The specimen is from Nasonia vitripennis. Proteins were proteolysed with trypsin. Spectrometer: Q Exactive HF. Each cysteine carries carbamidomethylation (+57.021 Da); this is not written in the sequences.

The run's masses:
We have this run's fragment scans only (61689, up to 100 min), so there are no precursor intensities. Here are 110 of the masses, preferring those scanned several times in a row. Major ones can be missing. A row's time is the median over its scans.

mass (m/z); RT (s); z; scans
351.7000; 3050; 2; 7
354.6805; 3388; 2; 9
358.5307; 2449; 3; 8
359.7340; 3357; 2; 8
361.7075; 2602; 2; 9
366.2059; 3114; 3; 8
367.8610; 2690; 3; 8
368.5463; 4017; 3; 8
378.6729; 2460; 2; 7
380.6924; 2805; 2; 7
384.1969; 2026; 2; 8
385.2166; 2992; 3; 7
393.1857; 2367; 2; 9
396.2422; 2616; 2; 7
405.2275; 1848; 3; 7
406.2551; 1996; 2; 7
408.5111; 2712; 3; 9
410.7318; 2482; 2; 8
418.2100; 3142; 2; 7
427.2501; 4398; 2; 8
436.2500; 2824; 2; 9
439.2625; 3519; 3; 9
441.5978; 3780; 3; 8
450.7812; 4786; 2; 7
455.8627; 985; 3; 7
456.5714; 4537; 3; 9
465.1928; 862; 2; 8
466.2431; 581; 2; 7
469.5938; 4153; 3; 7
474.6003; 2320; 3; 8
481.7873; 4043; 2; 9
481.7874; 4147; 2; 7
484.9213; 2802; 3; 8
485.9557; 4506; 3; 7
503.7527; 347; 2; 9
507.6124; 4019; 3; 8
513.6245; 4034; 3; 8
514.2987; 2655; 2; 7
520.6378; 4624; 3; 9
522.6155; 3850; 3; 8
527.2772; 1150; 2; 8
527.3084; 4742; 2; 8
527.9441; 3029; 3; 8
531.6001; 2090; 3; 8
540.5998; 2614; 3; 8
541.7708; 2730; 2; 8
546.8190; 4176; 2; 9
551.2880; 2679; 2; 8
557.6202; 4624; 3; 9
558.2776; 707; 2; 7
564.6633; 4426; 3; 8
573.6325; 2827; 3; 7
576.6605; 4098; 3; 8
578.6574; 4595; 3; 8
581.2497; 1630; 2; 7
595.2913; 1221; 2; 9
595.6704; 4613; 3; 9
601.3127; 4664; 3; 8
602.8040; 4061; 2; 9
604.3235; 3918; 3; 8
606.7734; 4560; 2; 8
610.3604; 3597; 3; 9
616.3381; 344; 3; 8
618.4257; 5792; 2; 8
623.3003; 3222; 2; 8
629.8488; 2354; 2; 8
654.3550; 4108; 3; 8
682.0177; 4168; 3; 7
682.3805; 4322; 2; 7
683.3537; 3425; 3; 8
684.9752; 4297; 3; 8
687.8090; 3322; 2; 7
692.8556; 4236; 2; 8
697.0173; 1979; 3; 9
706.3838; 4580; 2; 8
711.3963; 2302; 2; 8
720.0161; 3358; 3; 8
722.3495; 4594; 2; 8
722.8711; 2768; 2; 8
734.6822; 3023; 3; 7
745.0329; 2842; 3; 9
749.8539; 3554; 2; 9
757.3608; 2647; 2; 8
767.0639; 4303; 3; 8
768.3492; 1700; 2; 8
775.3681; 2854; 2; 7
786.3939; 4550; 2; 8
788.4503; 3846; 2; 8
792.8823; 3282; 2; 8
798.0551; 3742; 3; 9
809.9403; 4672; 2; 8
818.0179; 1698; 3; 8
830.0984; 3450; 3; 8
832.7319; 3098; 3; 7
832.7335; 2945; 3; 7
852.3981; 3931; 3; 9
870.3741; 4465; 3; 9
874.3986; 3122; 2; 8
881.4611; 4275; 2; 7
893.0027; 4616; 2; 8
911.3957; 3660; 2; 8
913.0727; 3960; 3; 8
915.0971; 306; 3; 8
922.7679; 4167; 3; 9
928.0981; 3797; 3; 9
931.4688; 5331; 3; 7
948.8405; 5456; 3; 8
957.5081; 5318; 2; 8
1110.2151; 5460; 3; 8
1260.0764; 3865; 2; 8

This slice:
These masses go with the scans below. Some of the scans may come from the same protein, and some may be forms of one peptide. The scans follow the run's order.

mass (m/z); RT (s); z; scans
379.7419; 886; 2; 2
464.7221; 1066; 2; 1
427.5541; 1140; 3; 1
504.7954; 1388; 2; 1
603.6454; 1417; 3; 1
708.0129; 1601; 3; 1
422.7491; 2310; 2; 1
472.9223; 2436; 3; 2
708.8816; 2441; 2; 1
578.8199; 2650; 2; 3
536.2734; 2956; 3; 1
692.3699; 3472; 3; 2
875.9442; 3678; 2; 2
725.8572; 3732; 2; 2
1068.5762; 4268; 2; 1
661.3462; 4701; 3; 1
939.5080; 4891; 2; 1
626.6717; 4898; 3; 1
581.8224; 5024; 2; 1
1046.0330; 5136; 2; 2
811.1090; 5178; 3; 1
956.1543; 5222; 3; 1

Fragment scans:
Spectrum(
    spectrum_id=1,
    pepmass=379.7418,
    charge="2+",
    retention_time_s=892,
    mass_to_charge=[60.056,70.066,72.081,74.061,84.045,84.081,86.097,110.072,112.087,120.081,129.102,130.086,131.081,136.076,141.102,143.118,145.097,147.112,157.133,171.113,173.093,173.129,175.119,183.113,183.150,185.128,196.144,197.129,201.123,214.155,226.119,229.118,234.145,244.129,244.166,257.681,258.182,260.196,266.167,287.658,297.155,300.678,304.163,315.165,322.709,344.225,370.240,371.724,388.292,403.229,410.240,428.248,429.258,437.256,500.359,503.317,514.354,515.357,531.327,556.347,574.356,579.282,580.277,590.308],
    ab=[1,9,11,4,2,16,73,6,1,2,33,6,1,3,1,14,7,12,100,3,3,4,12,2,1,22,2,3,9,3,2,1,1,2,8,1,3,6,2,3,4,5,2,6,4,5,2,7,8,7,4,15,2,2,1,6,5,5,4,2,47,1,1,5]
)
Ion assignments: 84.08 (immonium K-NH3); 86.10 (immonium L/I); 129.10 (y(1)-H2O); 130.09 (y(1)-NH3); 147.11 (y(1)); 157.13 (a(2)); 185.13 (b(2)); 244.13 (int. DK); 260.20 (y(2)); 315.17 (int. ADK); 344.23 (y(6)^2); 388.29 (y(3)); 428.25 (int. IADK); 503.32 (y(4)); 556.35 (y(5)-H2O); 574.36 (y(5))
Call: AIADKIK [99%]

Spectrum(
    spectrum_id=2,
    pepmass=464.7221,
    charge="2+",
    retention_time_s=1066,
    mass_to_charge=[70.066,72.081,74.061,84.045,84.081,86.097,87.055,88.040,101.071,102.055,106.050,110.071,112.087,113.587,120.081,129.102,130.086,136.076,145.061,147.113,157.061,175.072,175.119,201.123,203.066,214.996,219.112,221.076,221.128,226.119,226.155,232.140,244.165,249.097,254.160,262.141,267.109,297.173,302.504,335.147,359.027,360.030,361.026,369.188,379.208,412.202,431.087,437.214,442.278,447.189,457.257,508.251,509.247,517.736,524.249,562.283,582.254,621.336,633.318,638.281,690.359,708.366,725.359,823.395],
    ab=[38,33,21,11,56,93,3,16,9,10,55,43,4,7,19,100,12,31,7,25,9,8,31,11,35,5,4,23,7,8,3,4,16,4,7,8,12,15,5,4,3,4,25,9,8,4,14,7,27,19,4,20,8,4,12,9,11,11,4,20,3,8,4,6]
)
Ion assignments: 84.05 (immonium E-H2O); 86.10 (immonium L/I); 88.04 (y(1)-H2O); 101.07 (immonium Q); 102.06 (immonium E); 106.05 (y(1)); 110.07 (immonium H); 203.07 (y(2)-H2O); 221.08 (y(2)); 335.15 (y(6)-H2O^2); 379.21 (b(3)); 412.20 (b(7)^2); 508.25 (b(4)); 621.34 (b(5)); 690.36 (b(6)-H2O); 708.37 (b(6)); 823.40 (b(7))
Call: LQHELSDS [99%]

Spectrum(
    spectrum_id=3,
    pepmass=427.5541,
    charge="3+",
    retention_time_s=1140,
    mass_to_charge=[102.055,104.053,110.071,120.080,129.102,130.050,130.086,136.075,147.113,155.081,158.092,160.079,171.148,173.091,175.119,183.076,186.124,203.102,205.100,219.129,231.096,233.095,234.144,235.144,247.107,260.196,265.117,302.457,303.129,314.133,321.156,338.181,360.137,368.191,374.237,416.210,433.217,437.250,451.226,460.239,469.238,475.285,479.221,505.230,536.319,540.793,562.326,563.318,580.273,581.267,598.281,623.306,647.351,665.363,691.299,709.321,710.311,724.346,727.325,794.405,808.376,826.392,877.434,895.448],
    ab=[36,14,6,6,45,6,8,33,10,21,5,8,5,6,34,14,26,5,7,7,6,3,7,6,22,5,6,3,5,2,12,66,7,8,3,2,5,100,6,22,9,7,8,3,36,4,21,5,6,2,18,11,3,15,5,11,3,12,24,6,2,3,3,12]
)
Ion assignments: 102.06 (a(1)); 136.08 (immonium Y); 158.09 (y(1)-NH3); 173.09 (a(2)); 175.12 (y(1)); 183.08 (b(2)-H2O); 186.12 (int. GK); 203.10 (int. TE-CO); 219.13 (y(3)^2); 231.10 (int. TE); 321.16 (y(2)-NH3); 338.18 (y(2)); 360.14 (int. TEE); 368.19 (b(4)-H2O); 437.25 (y(3)); 469.24 (b(5)-H2O); 536.32 (y(4)); 540.79 (y(9)^2); 598.28 (b(6)-H2O); 647.35 (y(5)-H2O); 665.36 (y(5)); 727.33 (b(7)-H2O); 794.41 (y(6)); 826.39 (b(8)-H2O); 877.43 (y(7)-H2O); 895.45 (y(7))
Call: EAGKTEEVVYR [99%]

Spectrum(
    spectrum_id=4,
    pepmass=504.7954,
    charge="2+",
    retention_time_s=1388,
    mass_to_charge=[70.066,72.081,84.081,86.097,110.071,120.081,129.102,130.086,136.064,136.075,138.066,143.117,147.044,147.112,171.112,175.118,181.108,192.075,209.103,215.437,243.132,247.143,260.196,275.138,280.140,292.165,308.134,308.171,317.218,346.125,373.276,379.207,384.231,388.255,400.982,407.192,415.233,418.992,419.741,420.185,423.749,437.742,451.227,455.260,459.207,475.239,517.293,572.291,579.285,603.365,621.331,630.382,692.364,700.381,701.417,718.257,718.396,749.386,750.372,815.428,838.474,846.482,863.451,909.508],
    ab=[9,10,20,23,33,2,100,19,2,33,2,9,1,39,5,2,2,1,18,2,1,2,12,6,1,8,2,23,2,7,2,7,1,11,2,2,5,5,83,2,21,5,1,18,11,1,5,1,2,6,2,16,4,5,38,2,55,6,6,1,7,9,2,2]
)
Ion assignments: 72.08 (immonium V); 84.08 (immonium K-NH3); 86.10 (immonium L/I); 110.07 (immonium H); 129.10 (y(1)-H2O); 130.09 (y(1)-NH3); 143.12 (a(2)); 147.11 (y(1)); 171.11 (b(2)); 181.11 (int. AH-CO); 209.10 (int. AH); 243.13 (int. LE); 260.20 (y(2)); 280.14 (int. AHA); 308.17 (b(3)); 317.22 (y(3)); 379.21 (b(4)); 388.26 (y(4)); 419.74 (y(8)^2); 451.23 (int. HALE); 455.26 (y(9)^2); 517.29 (y(5)); 621.33 (b(6)); 630.38 (y(6)); 692.36 (b(7)); 701.42 (y(7)); 749.39 (b(8)); 838.47 (y(8)); 909.51 (y(9))
Call: VAHALEAGLK [99%]
Probably co-isolated: YKDTELIK (2+, m/z 505.28): 292.17 (b(2)); 373.28 (y(3)); 407.19 (b(3)); 603.37 (y(5)); 718.40 (y(6)); 863.45 (b(7))

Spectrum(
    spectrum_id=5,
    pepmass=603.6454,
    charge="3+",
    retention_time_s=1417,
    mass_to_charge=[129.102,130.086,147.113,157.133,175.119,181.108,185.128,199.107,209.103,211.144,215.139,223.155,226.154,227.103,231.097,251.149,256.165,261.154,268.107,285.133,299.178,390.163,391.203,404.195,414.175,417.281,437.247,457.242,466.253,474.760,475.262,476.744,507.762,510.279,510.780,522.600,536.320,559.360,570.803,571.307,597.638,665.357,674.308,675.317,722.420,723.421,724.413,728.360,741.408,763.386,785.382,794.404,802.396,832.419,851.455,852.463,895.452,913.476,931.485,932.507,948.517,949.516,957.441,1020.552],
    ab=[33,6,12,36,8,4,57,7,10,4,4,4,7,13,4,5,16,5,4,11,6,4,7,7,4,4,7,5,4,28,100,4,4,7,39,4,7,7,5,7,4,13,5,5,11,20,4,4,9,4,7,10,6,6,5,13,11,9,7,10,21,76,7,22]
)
Ion assignments: 175.12 (y(1)); 215.14 (a(2)); 437.25 (y(3)); 457.24 (b(8)^2); 507.76 (b(9)^2); 522.60 (y(13)^3); 536.32 (y(4)); 597.64 (p-NH3^3); 665.36 (y(5)); 728.36 (b(6)); 785.38 (b(7)); 794.40 (y(6)); 895.45 (y(7)); 913.48 (b(8))
Call: LEEREAGKTEEVVYR via the M+1 peak [90%]

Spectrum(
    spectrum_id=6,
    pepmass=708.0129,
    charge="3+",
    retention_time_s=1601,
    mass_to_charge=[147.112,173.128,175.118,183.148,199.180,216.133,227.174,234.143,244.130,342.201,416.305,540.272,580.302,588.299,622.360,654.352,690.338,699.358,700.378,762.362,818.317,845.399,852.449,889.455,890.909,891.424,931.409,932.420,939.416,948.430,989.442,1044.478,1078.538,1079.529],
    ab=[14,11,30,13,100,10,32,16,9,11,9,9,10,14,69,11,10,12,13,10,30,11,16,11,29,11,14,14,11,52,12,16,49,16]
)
Ion assignments: 147.11 (y(1)); 199.18 (a(2)); 216.13 (y(2)-H2O); 227.17 (b(2)); 234.14 (y(2)); 342.20 (b(3)); 622.36 (y(5)); 852.45 (y(7)); 890.91 (y(15)^2); 939.42 (y(16)-H2O^2); 948.43 (y(16)^2); 1044.48 (b(9)); 1078.54 (y(9))
Call: LLDEESKNDPETEPYKSK [90%]

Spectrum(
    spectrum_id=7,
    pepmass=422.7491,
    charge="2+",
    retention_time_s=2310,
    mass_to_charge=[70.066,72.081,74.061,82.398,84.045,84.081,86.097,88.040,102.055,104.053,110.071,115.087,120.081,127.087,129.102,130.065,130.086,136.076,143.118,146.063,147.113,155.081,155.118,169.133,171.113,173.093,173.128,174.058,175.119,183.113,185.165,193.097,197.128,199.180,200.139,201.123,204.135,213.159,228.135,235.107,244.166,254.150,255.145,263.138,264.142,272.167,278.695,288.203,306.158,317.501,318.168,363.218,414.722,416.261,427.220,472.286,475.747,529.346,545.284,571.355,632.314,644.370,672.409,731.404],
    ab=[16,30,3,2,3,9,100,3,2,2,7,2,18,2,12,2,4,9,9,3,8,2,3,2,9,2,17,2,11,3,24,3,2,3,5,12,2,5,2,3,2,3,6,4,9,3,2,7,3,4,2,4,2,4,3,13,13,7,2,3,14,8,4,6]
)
Ion assignments: 84.05 (immonium Q-NH3); 86.10 (immonium L/I); 88.04 (immonium D); 173.13 (a(2)); 175.12 (y(1)); 183.11 (b(2)-H2O); 201.12 (b(2)); 288.20 (y(2)); 416.26 (y(3)); 529.35 (y(4)); 644.37 (y(5)); 731.40 (y(6))
Call: LSDLQLR [99%]

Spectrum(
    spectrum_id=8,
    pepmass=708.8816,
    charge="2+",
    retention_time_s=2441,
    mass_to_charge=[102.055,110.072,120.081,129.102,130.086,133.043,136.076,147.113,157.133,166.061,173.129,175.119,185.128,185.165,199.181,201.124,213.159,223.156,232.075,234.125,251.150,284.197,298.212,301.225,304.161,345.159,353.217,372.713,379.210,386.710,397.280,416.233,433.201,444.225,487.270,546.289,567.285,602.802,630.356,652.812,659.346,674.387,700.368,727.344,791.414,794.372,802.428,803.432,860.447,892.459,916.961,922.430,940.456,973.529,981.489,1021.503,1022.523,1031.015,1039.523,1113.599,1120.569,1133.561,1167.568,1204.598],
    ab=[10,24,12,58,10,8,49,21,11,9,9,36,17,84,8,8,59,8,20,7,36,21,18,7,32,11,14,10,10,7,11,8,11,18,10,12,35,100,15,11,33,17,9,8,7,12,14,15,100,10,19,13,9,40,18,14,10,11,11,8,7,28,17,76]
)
Ion assignments: 102.06 (immonium E); 133.04 (immonium C(cam)); 157.13 (int. IA-CO); 175.12 (y(1)); 185.13 (int. IA); 185.17 (a(2)); 213.16 (b(2)); 232.08 (int. AC); 284.20 (b(3)); 304.16 (y(2)); 345.16 (int. IAC); 416.23 (a(4)); 433.20 (y(3)); 444.23 (b(4)); 487.27 (y(8)^2); 546.29 (y(4)); 567.29 (y(9)^2); 602.80 (y(10)^2); 659.35 (y(11)^2); 674.39 (y(5)); 700.37 (p-NH3^2); 803.43 (y(6)); 860.45 (y(7)); 973.53 (y(8)); 1113.60 (b(10)); 1133.56 (y(9)); 1204.60 (y(10))
Call: VIACIGEKLEER [99%]

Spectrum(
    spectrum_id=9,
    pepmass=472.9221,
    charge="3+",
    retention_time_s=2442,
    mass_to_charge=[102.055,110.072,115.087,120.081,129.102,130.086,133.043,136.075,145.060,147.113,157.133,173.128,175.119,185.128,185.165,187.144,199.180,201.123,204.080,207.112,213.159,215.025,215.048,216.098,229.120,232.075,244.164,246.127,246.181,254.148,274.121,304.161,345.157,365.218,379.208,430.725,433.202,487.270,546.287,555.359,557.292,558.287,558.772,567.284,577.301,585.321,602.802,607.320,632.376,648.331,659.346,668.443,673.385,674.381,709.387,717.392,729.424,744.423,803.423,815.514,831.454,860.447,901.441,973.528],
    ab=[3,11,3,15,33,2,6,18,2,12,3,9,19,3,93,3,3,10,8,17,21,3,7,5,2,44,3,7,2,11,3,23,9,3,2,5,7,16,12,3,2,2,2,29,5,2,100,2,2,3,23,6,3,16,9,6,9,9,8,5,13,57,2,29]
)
The same neutral mass as scan 8, at another charge and at about the same time. Shared peaks include scan 8's y(5), y(6), y(7), y(8), y(8)^2, y(9)^2, y(10)^2 and y(11)^2.
Ion assignments: 102.06 (immonium E); 133.04 (immonium C(cam)); 157.13 (int. IA-CO); 175.12 (y(1)); 185.13 (int. IA); 185.17 (a(2)); 204.08 (int. AC-CO); 213.16 (b(2)); 232.08 (int. AC); 246.13 (int. CI-CO); 274.12 (int. CI); 304.16 (y(2)); 345.16 (int. IAC); 430.73 (y(7)^2); 433.20 (y(3)); 487.27 (y(8)^2); 546.29 (y(4)); 558.77 (y(9)-NH3^2); 567.28 (y(9)^2); 602.80 (y(10)^2); 659.35 (y(11)^2); 674.38 (y(5)); 803.42 (y(6)); 860.45 (y(7)); 973.53 (y(8))
Call: VIACIGEKLEER [99%]

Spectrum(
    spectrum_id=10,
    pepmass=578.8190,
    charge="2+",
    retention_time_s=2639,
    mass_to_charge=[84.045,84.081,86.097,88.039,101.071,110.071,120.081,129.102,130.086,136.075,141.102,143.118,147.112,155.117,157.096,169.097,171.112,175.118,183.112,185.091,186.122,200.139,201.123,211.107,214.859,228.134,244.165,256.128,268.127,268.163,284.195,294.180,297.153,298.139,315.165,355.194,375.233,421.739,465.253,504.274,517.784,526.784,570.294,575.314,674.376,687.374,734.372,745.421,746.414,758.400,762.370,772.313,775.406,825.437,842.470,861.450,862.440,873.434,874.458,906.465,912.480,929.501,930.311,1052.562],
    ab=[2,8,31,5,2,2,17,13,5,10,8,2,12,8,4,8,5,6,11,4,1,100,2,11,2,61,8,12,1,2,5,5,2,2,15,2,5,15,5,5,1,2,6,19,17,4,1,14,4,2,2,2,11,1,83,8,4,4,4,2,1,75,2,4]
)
Ion assignments: 84.05 (immonium E-H2O); 86.10 (immonium L/I); 141.10 (int. PA-CO); 143.12 (int. AV-CO); 157.10 (int. SP-CO); 169.10 (int. PA); 171.11 (int. AV); 175.12 (y(1)); 183.11 (int. IS-H2O); 185.09 (int. SP); 200.14 (a(2)); 201.12 (int. IS); 211.11 (b(2)-NH3); 228.13 (b(2)); 256.13 (int. SPA); 268.16 (int. PAV); 297.15 (b(3)-H2O); 298.14 (b(3)-NH3); 315.17 (b(3)); 355.19 (int. SPAV); 375.23 (y(3)); 421.74 (y(8)^2); 465.25 (y(9)^2); 504.27 (y(4)); 575.31 (y(5)); 674.38 (y(6)); 745.42 (y(7)); 825.44 (y(8)-NH3); 842.47 (y(8)); 912.48 (y(9)-NH3); 929.50 (y(9))
Call: NISPAVAESIR [99%]

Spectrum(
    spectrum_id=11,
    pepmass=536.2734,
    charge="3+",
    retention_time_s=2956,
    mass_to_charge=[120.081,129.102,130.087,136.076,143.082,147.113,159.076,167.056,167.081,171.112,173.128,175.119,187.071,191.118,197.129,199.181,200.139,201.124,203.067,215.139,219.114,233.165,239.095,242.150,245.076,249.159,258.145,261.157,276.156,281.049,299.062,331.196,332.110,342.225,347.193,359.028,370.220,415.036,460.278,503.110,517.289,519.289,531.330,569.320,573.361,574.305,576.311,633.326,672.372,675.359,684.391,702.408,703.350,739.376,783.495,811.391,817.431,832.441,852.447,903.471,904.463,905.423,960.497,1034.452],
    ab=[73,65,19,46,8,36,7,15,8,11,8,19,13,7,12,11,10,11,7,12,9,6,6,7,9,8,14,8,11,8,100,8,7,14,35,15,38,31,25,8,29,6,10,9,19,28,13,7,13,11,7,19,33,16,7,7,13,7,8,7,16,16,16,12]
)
Ion assignments: 120.08 (immonium F); 129.10 (y(1)-H2O); 130.09 (y(1)-NH3); 147.11 (y(1)); 159.08 (int. GE-CO); 187.07 (int. GE); 203.07 (int. SD); 245.08 (int. DE); 258.15 (y(2)-H2O); 276.16 (y(2)); 332.11 (int. ESD); 342.23 (a(3)); 347.19 (y(3)); 370.22 (b(3)); 460.28 (y(4)); 517.29 (b(4)); 573.36 (y(5)); 574.31 (b(5)); 675.36 (a(6)); 684.39 (y(6)-H2O); 702.41 (y(6)); 703.35 (b(6)); 817.43 (y(7)); 904.46 (y(8)); 1034.45 (b(9))
Call: RNVFGESDELIAEK [99%]

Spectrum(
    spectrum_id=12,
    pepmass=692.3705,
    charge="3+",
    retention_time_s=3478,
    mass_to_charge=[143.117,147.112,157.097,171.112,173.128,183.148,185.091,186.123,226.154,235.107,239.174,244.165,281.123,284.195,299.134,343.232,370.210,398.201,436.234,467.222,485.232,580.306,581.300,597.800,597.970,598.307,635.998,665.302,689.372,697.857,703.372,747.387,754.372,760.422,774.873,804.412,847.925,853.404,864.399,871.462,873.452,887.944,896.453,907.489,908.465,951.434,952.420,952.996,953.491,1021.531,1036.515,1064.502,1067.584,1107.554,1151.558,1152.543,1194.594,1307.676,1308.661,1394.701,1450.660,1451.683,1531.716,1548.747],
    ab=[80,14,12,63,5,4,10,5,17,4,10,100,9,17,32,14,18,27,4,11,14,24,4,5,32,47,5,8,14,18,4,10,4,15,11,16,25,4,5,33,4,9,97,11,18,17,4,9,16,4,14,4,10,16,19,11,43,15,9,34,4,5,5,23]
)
Ion assignments: 143.12 (a(2)); 147.11 (y(1)); 157.10 (int. PS-CO); 171.11 (b(2)); 185.09 (int. PS); 226.15 (y(2)-H2O); 244.17 (y(2)); 281.12 (int. PSN-H2O); 284.20 (b(3)); 299.13 (int. PSN); 343.23 (y(3)); 398.20 (int. PSNV); 485.23 (int. PSNVS); 597.80 (y(10)^2); 597.97 (y(16)^3); 598.31 (y(16)^3 iso1); 697.86 (y(12)^2); 747.39 (y(13)^2); 804.41 (y(14)^2); 847.93 (y(15)^2); 887.94 (y(16)-NH3^2); 896.45 (y(16)^2); 908.47 (y(7)); 953.00 (y(17)^2); 953.49 (y(17)^2 iso1); 1036.52 (y(8)); 1107.55 (y(9)); 1194.59 (y(10)); 1307.68 (y(11)); 1394.70 (y(12))
Call: GILPSNVSISAQNCYKVPK [99%]

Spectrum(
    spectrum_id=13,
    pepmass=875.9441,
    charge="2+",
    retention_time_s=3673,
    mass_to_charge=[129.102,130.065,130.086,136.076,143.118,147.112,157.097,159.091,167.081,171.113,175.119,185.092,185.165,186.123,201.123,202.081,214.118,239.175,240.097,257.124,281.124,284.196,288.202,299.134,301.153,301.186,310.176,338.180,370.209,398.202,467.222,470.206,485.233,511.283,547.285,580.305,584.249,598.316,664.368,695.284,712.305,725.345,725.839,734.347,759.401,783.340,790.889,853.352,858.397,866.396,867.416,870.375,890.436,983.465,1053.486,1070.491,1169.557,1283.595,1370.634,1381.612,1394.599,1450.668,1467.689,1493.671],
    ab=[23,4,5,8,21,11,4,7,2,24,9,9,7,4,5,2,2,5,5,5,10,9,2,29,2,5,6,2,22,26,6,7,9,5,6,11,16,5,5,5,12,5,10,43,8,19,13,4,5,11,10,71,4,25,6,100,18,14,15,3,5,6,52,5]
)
Compared with scan 12, the neutral mass is about 324.22 Da lighter. The peaks in common include that scan's b(2), b(3) and y(1). Moved by the same mass: scan 12's y(7) to 584.25 (y(4) here), y(8) to 712.31 (y(5) here), y(9) to 783.34 (y(6) here), y(10) to 870.38 (y(7) here), y(11) to 983.47 (y(8) here).
Ion assignments: 129.10 (y(1)-H2O); 130.09 (y(1)-NH3); 136.08 (immonium Y); 143.12 (a(2)); 147.11 (y(1)); 157.10 (int. PS-CO); 167.08 (int. PS-H2O); 171.11 (b(2)); 185.09 (int. PS); 186.12 (int. NV-CO); 201.12 (int. SI); 202.08 (int. SN); 214.12 (int. NV); 281.12 (int. PSN-H2O); 284.20 (b(3)); 299.13 (int. PSN); 310.18 (y(2)); 398.20 (int. PSNV); 470.21 (y(3)); 485.23 (int. PSNVS); 584.25 (y(4)); 598.32 (int. PSNVSI); 664.37 (b(7)-NH3); 695.28 (y(5)-NH3); 712.31 (y(5)); 725.35 (y(13)-H2O^2); 725.84 (y(13)-NH3^2); 734.35 (y(13)^2); 783.34 (y(6)); 790.89 (y(14)^2); 853.35 (y(7)-NH3); 870.38 (y(7)); 983.47 (y(8)); 1070.49 (y(9)); 1169.56 (y(10)); 1283.60 (y(11)); 1370.63 (y(12)); 1450.67 (y(13)-NH3); 1467.69 (y(13))
Call: GILPSNVSISAQNCYK [99%]

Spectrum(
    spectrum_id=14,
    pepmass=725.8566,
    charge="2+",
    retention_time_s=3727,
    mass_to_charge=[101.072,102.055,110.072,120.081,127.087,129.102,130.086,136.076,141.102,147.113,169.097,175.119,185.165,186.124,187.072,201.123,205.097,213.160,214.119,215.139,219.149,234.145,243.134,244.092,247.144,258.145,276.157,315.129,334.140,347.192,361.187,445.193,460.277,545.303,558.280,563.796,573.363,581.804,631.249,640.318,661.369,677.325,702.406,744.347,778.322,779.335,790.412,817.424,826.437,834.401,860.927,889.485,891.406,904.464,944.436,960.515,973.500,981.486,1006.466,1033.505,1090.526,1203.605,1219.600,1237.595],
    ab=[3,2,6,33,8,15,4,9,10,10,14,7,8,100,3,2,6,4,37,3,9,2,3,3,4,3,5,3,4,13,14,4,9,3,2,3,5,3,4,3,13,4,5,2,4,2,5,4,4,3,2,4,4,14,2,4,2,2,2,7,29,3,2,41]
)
Relative to scan 11, the neutral mass is about 156.10 Da lighter. The peaks in common include scan 11's y(1), y(2), y(3), y(4), y(5), y(6), y(7) and y(8). Moved by the same mass: that scan's b(3) to 214.12 (b(2) here), b(4) to 361.19 (b(3) here).
Ion assignments: 102.06 (immonium E); 120.08 (immonium F); 129.10 (y(1)-H2O); 130.09 (y(1)-NH3); 147.11 (y(1)); 186.12 (a(2)); 187.07 (int. GE); 205.10 (int. FG); 214.12 (b(2)); 215.14 (int. EL-CO); 219.15 (int. VF-CO); 243.13 (int. EL); 247.14 (int. VF); 258.15 (y(2)-H2O); 276.16 (y(2)); 334.14 (int. FGE); 347.19 (y(3)); 361.19 (b(3)); 445.19 (int. SDEL); 460.28 (y(4)); 573.36 (y(5)); 702.41 (y(6)); 817.42 (y(7)); 904.46 (y(8)); 1033.51 (y(9)); 1090.53 (y(10)); 1237.60 (y(11))
Call: NVFGESDELIAEK [99%]

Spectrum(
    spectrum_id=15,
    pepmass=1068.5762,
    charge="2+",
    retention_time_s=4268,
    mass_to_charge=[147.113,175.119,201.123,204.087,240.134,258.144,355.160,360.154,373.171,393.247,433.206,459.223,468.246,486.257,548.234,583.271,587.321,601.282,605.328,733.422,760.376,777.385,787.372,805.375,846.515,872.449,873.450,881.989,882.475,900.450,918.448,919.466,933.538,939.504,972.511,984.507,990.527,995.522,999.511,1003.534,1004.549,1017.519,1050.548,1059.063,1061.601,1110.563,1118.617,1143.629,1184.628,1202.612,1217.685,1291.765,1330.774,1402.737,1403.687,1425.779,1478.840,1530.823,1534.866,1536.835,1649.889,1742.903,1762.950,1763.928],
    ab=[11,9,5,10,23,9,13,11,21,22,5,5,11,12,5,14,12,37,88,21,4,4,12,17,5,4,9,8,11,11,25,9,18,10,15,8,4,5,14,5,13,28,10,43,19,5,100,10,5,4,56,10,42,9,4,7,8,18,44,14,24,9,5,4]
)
Ion assignments: 147.11 (y(1)); 201.12 (int. SL); 240.13 (b(2)-H2O); 258.14 (b(2)); 355.16 (b(3)-H2O); 360.15 (int. PDF); 373.17 (b(3)); 393.25 (y(3)); 433.21 (int. IDGF); 459.22 (int. PDFV); 468.25 (b(4)-H2O); 486.26 (b(4)); 583.27 (b(5)-H2O); 587.32 (y(5)-H2O); 601.28 (b(5)); 605.33 (y(5)); 733.42 (y(6)); 787.37 (b(7)-H2O); 805.38 (b(7)); 846.52 (y(7)); 881.99 (y(17)^2); 900.45 (b(8)-H2O); 918.45 (b(8)); 933.54 (y(8)); 939.50 (y(18)^2); 999.51 (b(9)-H2O); 1003.53 (y(19)^2); 1017.52 (b(9)); 1059.06 (p-H2O^2); 1061.60 (y(10)); 1118.62 (y(11)); 1202.61 (b(12)); 1217.69 (y(12)); 1330.77 (y(13)); 1402.74 (b(14)); 1530.82 (b(15)); 1534.87 (y(15)); 1649.89 (y(16)); 1742.90 (b(17)); 1762.95 (y(17))
Call: EKDIDGFLVGGASLKPDFVK via the M+1 peak [99%]

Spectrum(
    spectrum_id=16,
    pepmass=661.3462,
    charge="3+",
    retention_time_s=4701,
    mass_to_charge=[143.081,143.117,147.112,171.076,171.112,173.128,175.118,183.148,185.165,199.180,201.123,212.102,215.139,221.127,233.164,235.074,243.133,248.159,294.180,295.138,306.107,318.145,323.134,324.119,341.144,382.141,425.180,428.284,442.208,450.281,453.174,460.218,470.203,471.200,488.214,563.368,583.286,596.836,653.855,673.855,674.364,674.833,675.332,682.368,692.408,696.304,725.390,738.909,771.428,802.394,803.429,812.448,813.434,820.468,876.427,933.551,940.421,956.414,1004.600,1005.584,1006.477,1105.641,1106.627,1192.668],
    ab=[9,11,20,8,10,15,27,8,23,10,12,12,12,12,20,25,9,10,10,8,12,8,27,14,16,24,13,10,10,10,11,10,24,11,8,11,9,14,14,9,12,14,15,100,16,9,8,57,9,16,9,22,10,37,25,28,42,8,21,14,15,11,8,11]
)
Ion assignments: no assignments
Call: no confident match

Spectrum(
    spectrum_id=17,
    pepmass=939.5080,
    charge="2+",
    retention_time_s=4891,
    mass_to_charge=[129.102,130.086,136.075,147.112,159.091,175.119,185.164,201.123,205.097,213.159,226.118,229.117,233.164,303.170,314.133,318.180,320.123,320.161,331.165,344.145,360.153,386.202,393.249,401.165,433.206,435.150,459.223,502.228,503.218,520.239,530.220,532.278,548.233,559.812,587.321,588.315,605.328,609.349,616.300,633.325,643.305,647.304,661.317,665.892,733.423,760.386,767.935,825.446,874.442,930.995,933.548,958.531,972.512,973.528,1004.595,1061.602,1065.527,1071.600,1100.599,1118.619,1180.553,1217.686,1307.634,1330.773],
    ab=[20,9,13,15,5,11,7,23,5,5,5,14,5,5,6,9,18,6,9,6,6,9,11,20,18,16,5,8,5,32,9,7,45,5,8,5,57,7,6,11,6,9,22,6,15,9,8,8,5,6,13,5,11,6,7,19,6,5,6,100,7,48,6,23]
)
Ion assignments: 129.10 (y(1)-H2O); 130.09 (y(1)-NH3); 147.11 (y(1)); 185.16 (int. LV-CO); 201.12 (a(2)); 205.10 (int. GF); 213.16 (int. LV); 229.12 (b(2)); 318.18 (int. GFL); 320.12 (int. DGF); 344.15 (b(3)); 360.15 (int. PDF); 393.25 (y(3)); 401.17 (b(4)); 433.21 (int. IDGF); 459.22 (int. PDFV); 520.24 (a(5)); 530.22 (b(5)-H2O); 548.23 (b(5)); 559.81 (y(11)^2); 587.32 (y(5)-H2O); 605.33 (y(5)); 609.35 (y(12)^2); 633.33 (a(6)); 643.31 (b(6)-H2O); 661.32 (b(6)); 665.89 (y(13)^2); 733.42 (y(6)); 760.39 (b(7)); 767.94 (y(15)^2); 825.45 (y(16)^2); 931.00 (p-NH3^2); 933.55 (y(8)); 1061.60 (y(10)); 1100.60 (y(11)-H2O); 1118.62 (y(11)); 1217.69 (y(12)); 1330.77 (y(13))
Call: DIDGFLVGGASLKPDFVK [99%]

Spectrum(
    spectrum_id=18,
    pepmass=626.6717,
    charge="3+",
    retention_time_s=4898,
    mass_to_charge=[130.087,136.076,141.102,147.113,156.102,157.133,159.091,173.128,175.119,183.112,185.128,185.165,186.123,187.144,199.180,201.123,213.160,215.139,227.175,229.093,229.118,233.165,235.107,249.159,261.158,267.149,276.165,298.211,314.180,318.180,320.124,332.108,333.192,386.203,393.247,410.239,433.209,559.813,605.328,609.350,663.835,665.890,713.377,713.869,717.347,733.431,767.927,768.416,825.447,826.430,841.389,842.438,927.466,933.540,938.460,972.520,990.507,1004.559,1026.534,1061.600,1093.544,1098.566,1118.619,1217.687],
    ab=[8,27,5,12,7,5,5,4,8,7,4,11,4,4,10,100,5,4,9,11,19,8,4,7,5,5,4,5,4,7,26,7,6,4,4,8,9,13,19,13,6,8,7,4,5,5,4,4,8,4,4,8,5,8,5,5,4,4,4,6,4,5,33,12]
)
Same neutral mass as scan 17, in a different charge state and at about the same time. Shared peaks include that scan's y(10), y(11), y(11)^2, y(12), y(12)^2, y(13)^2, y(15)^2 and y(16)^2.
Ion assignments: 130.09 (y(1)-NH3); 147.11 (y(1)); 185.17 (int. LV-CO); 201.12 (a(2)); 213.16 (int. LV); 229.12 (b(2)); 233.17 (int. FL-CO); 261.16 (int. FL); 318.18 (int. GFL); 320.12 (int. DGF); 393.25 (y(3)); 433.21 (int. IDGF); 559.81 (y(11)^2); 605.33 (y(5)); 609.35 (y(12)^2); 665.89 (y(13)^2); 767.93 (y(15)^2); 825.45 (y(16)^2); 933.54 (y(8)); 1061.60 (y(10)); 1118.62 (y(11)); 1217.69 (y(12))
Call: DIDGFLVGGASLKPDFVK [99%]

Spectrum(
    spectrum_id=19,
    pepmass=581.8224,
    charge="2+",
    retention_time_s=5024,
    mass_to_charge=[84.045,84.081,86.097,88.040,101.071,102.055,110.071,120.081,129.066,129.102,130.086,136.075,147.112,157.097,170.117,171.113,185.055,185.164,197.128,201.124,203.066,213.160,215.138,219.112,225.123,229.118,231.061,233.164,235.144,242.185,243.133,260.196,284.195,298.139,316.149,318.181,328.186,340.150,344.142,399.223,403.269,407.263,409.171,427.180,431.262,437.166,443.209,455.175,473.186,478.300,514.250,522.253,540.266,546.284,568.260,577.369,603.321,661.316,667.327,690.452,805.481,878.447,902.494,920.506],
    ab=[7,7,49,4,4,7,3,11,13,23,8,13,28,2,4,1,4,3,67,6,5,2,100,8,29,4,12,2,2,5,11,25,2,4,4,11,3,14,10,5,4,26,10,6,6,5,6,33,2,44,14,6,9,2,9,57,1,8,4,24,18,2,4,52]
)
Ion assignments: 84.05 (immonium E-H2O); 84.08 (immonium K-NH3); 86.10 (immonium L/I); 88.04 (immonium D); 102.06 (a(1)); 120.08 (immonium F); 129.10 (y(1)-H2O); 130.09 (y(1)-NH3); 147.11 (y(1)); 171.11 (int. VA); 185.16 (int. IV-CO); 201.12 (int. ID-CO); 203.07 (int. DD-CO); 213.16 (int. IV); 215.14 (a(2)); 219.11 (int. AF); 225.12 (b(2)-H2O); 229.12 (int. ID); 231.06 (int. DD); 242.19 (y(2)-H2O); 243.13 (b(2)); 260.20 (y(2)); 284.20 (int. IVA); 318.18 (int. VAF); 328.19 (int. DIV); 340.15 (b(3)-H2O); 344.14 (int. IDD); 399.22 (int. DIVA); 407.26 (y(3)); 431.26 (int. IVAF); 443.21 (int. DDIV); 455.18 (b(4)-H2O); 473.19 (b(4)); 478.30 (y(4)); 568.26 (b(5)-H2O); 577.37 (y(5)); 667.33 (b(6)-H2O); 690.45 (y(6)); 805.48 (y(7)); 902.49 (y(8)-H2O); 920.51 (y(8))
Call: EIDDIVAFLK [99%]

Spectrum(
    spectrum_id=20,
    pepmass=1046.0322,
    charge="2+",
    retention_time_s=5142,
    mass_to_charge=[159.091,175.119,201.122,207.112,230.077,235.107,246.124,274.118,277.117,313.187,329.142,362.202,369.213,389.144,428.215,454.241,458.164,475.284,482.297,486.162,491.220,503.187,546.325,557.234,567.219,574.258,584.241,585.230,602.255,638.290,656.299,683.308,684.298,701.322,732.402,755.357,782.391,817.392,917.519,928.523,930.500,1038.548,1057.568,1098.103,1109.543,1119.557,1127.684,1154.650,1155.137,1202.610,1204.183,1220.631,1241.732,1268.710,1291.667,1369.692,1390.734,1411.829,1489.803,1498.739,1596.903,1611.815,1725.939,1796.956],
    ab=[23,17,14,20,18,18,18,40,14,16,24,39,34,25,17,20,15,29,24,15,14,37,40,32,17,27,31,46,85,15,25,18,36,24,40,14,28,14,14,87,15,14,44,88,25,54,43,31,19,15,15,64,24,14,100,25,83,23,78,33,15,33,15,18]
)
Ion assignments: 159.09 (immonium W); 207.11 (int. AY-CO); 230.08 (int. DN); 235.11 (int. AY); 246.12 (a(2)); 274.12 (b(2)); 313.19 (int. NVV); 329.14 (int. DNV); 362.20 (y(4)); 389.14 (b(3)); 428.22 (int. DNVV); 454.24 (int. PVWA); 475.28 (y(5)); 486.16 (b(4)-NH3); 503.19 (b(4)); 546.33 (y(6)); 574.26 (a(5)); 584.24 (b(5)-H2O); 585.23 (b(5)-NH3); 602.26 (b(5)); 683.31 (b(6)-H2O); 684.30 (b(6)-NH3); 701.32 (b(6)); 732.40 (y(7)); 928.52 (y(9)); 1057.57 (y(10)); 1202.61 (y(11)-H2O); 1220.63 (y(11)); 1291.67 (y(12)); 1390.73 (y(13)); 1489.80 (y(14))
Call: SWDNVVVAYEPVWAIGTGK [99%]

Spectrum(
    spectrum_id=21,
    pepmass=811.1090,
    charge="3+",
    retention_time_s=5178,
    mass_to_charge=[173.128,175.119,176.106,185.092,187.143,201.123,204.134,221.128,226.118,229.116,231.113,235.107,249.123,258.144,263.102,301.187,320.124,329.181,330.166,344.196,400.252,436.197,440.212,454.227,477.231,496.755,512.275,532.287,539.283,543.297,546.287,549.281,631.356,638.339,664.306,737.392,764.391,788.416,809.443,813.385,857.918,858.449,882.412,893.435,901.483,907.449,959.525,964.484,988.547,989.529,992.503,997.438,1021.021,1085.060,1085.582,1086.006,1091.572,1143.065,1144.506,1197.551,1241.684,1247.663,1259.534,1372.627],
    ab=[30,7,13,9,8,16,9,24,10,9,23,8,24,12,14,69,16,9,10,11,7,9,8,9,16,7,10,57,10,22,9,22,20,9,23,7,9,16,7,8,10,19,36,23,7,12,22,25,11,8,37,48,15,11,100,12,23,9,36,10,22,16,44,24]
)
Ion assignments: 226.12 (b(3)); 440.21 (int. LDPN); 454.23 (b(5)); 512.28 (y(4)); 539.28 (int. PNVEV); 543.30 (y(9)^2); 764.39 (b(8)); 788.42 (y(6)); 893.44 (b(9)); 988.55 (y(8)); 992.50 (b(10)); 1085.58 (y(9)); 1091.57 (b(11)); 1241.68 (y(11)); 1247.66 (b(13))
Call: AGPLDPNVEVVVGVPSIYLTYTK [99%]
Probably co-isolated: FTLDFDAFDLCTR (2+, m/z 810.87): 175.12 (y(1)); 249.12 (b(2)); 436.20 (y(3)); 477.23 (b(4)); 549.28 (y(4)); 664.31 (y(5)); 882.41 (y(7)); 997.44 (y(8)); 1144.51 (y(9)); 1259.53 (y(10)); 1372.63 (y(11))

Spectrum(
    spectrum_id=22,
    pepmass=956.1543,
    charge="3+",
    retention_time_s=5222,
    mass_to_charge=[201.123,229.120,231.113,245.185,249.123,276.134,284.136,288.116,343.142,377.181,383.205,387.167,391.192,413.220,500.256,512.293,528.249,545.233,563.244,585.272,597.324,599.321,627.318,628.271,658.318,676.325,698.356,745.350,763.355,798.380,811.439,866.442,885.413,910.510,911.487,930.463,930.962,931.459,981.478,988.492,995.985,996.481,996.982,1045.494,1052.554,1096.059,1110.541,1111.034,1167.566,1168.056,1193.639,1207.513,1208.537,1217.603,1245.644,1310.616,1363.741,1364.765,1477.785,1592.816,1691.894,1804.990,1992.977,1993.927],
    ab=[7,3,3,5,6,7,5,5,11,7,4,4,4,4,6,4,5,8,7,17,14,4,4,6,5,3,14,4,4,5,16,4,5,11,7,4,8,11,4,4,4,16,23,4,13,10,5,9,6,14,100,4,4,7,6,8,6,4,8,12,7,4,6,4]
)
Ion assignments: 201.12 (int. IS); 231.11 (int. FT-H2O); 249.12 (int. FT); 276.13 (b(3)); 284.14 (y(5)-H2O^2); 288.12 (int. TGE); 377.18 (b(4)); 383.21 (int. PWV); 387.17 (int. SPAM); 391.19 (y(3)); 413.22 (int. PAML); 528.25 (y(4)); 545.23 (b(6)-H2O); 563.24 (b(6)); 585.27 (y(5)); 597.32 (y(10)^2); 627.32 (int. PAMLVD); 658.32 (b(7)-H2O); 676.33 (b(7)); 698.36 (y(6)); 745.35 (b(8)-H2O); 763.36 (b(8)); 811.44 (y(7)); 910.51 (y(8)); 931.46 (b(10)); 1052.55 (y(19)^2); 1096.06 (y(20)^2); 1193.64 (y(10)); 1245.64 (y(23)^2); 1363.74 (y(12)); 1477.79 (y(13)); 1592.82 (y(14)); 1691.89 (y(15))
Call: GAFTGEISPAMLVDNGIPWVIIGHSER [99%]

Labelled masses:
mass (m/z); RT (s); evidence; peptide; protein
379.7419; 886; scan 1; AIADKIK; Triosephosphate isomerase (A0A7M7IUE0)
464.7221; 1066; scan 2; LQHELSDS; KIF-binding protein (A0A7M7R0E5)
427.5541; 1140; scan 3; EAGKTEEVVYR; Triosephosphate isomerase (A0A7M7IUE0)
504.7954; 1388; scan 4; VAHALEAGLK; Triosephosphate isomerase (A0A7M7IUE0)
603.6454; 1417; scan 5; LEEREAGKTEEVVYR via the M+1 peak; Triosephosphate isomerase (A0A7M7IUE0)
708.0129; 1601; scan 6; LLDEESKNDPETEPYKSK; KIF-binding protein (A0A7M7R0E5)
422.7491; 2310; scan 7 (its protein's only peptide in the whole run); LSDLQLR; C2H2-type domain-containing protein (A0A7M7T8W3) (rests on one peptide)
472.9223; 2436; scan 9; VIACIGEKLEER; Triosephosphate isomerase (A0A7M7IUE0)
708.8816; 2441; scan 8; VIACIGEKLEER; Triosephosphate isomerase (A0A7M7IUE0)
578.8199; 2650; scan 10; NISPAVAESIR; Triosephosphate isomerase (A0A7M7IUE0)
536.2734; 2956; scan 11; RNVFGESDELIAEK; Triosephosphate isomerase (A0A7M7IUE0)
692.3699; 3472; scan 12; GILPSNVSISAQNCYKVPK; Triosephosphate isomerase (A0A7M7IUE0)
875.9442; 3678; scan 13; GILPSNVSISAQNCYK; Triosephosphate isomerase (A0A7M7IUE0)
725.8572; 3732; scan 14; NVFGESDELIAEK; Triosephosphate isomerase (A0A7M7IUE0)
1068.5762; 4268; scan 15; EKDIDGFLVGGASLKPDFVK via the M+1 peak; Triosephosphate isomerase (A0A7M7IUE0)
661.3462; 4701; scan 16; not assigned; -
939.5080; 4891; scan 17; DIDGFLVGGASLKPDFVK; Triosephosphate isomerase (A0A7M7IUE0)
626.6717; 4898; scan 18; DIDGFLVGGASLKPDFVK; Triosephosphate isomerase (A0A7M7IUE0)
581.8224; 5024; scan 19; EIDDIVAFLK; Triosephosphate isomerase (A0A7M7IUE0)
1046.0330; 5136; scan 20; SWDNVVVAYEPVWAIGTGK; Triosephosphate isomerase (A0A7M7IUE0)
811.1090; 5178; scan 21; AGPLDPNVEVVVGVPSIYLTYTK; Triosephosphate isomerase (A0A7M7IUE0)
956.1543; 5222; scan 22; GAFTGEISPAMLVDNGIPWVIIGHSER; Triosephosphate isomerase (A0A7M7IUE0)

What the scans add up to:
- Scans 1, 3, 4, 5, 8, 9, 10, 11, 12, 13, 14, 15, 17, 18, 19, 20, 21 and 22: 16 peptides of Triosephosphate isomerase (100114064, A0A7M7IUE0). These scans cover residues 19-144, 148-173, 194-204 and 222-241 of its 247 residues.
- Scans 2 and 6: 2 peptides of KIF-binding protein (A0A7M7R0E5). These scans cover residues 25-42 and 597-604 of its 604 residues.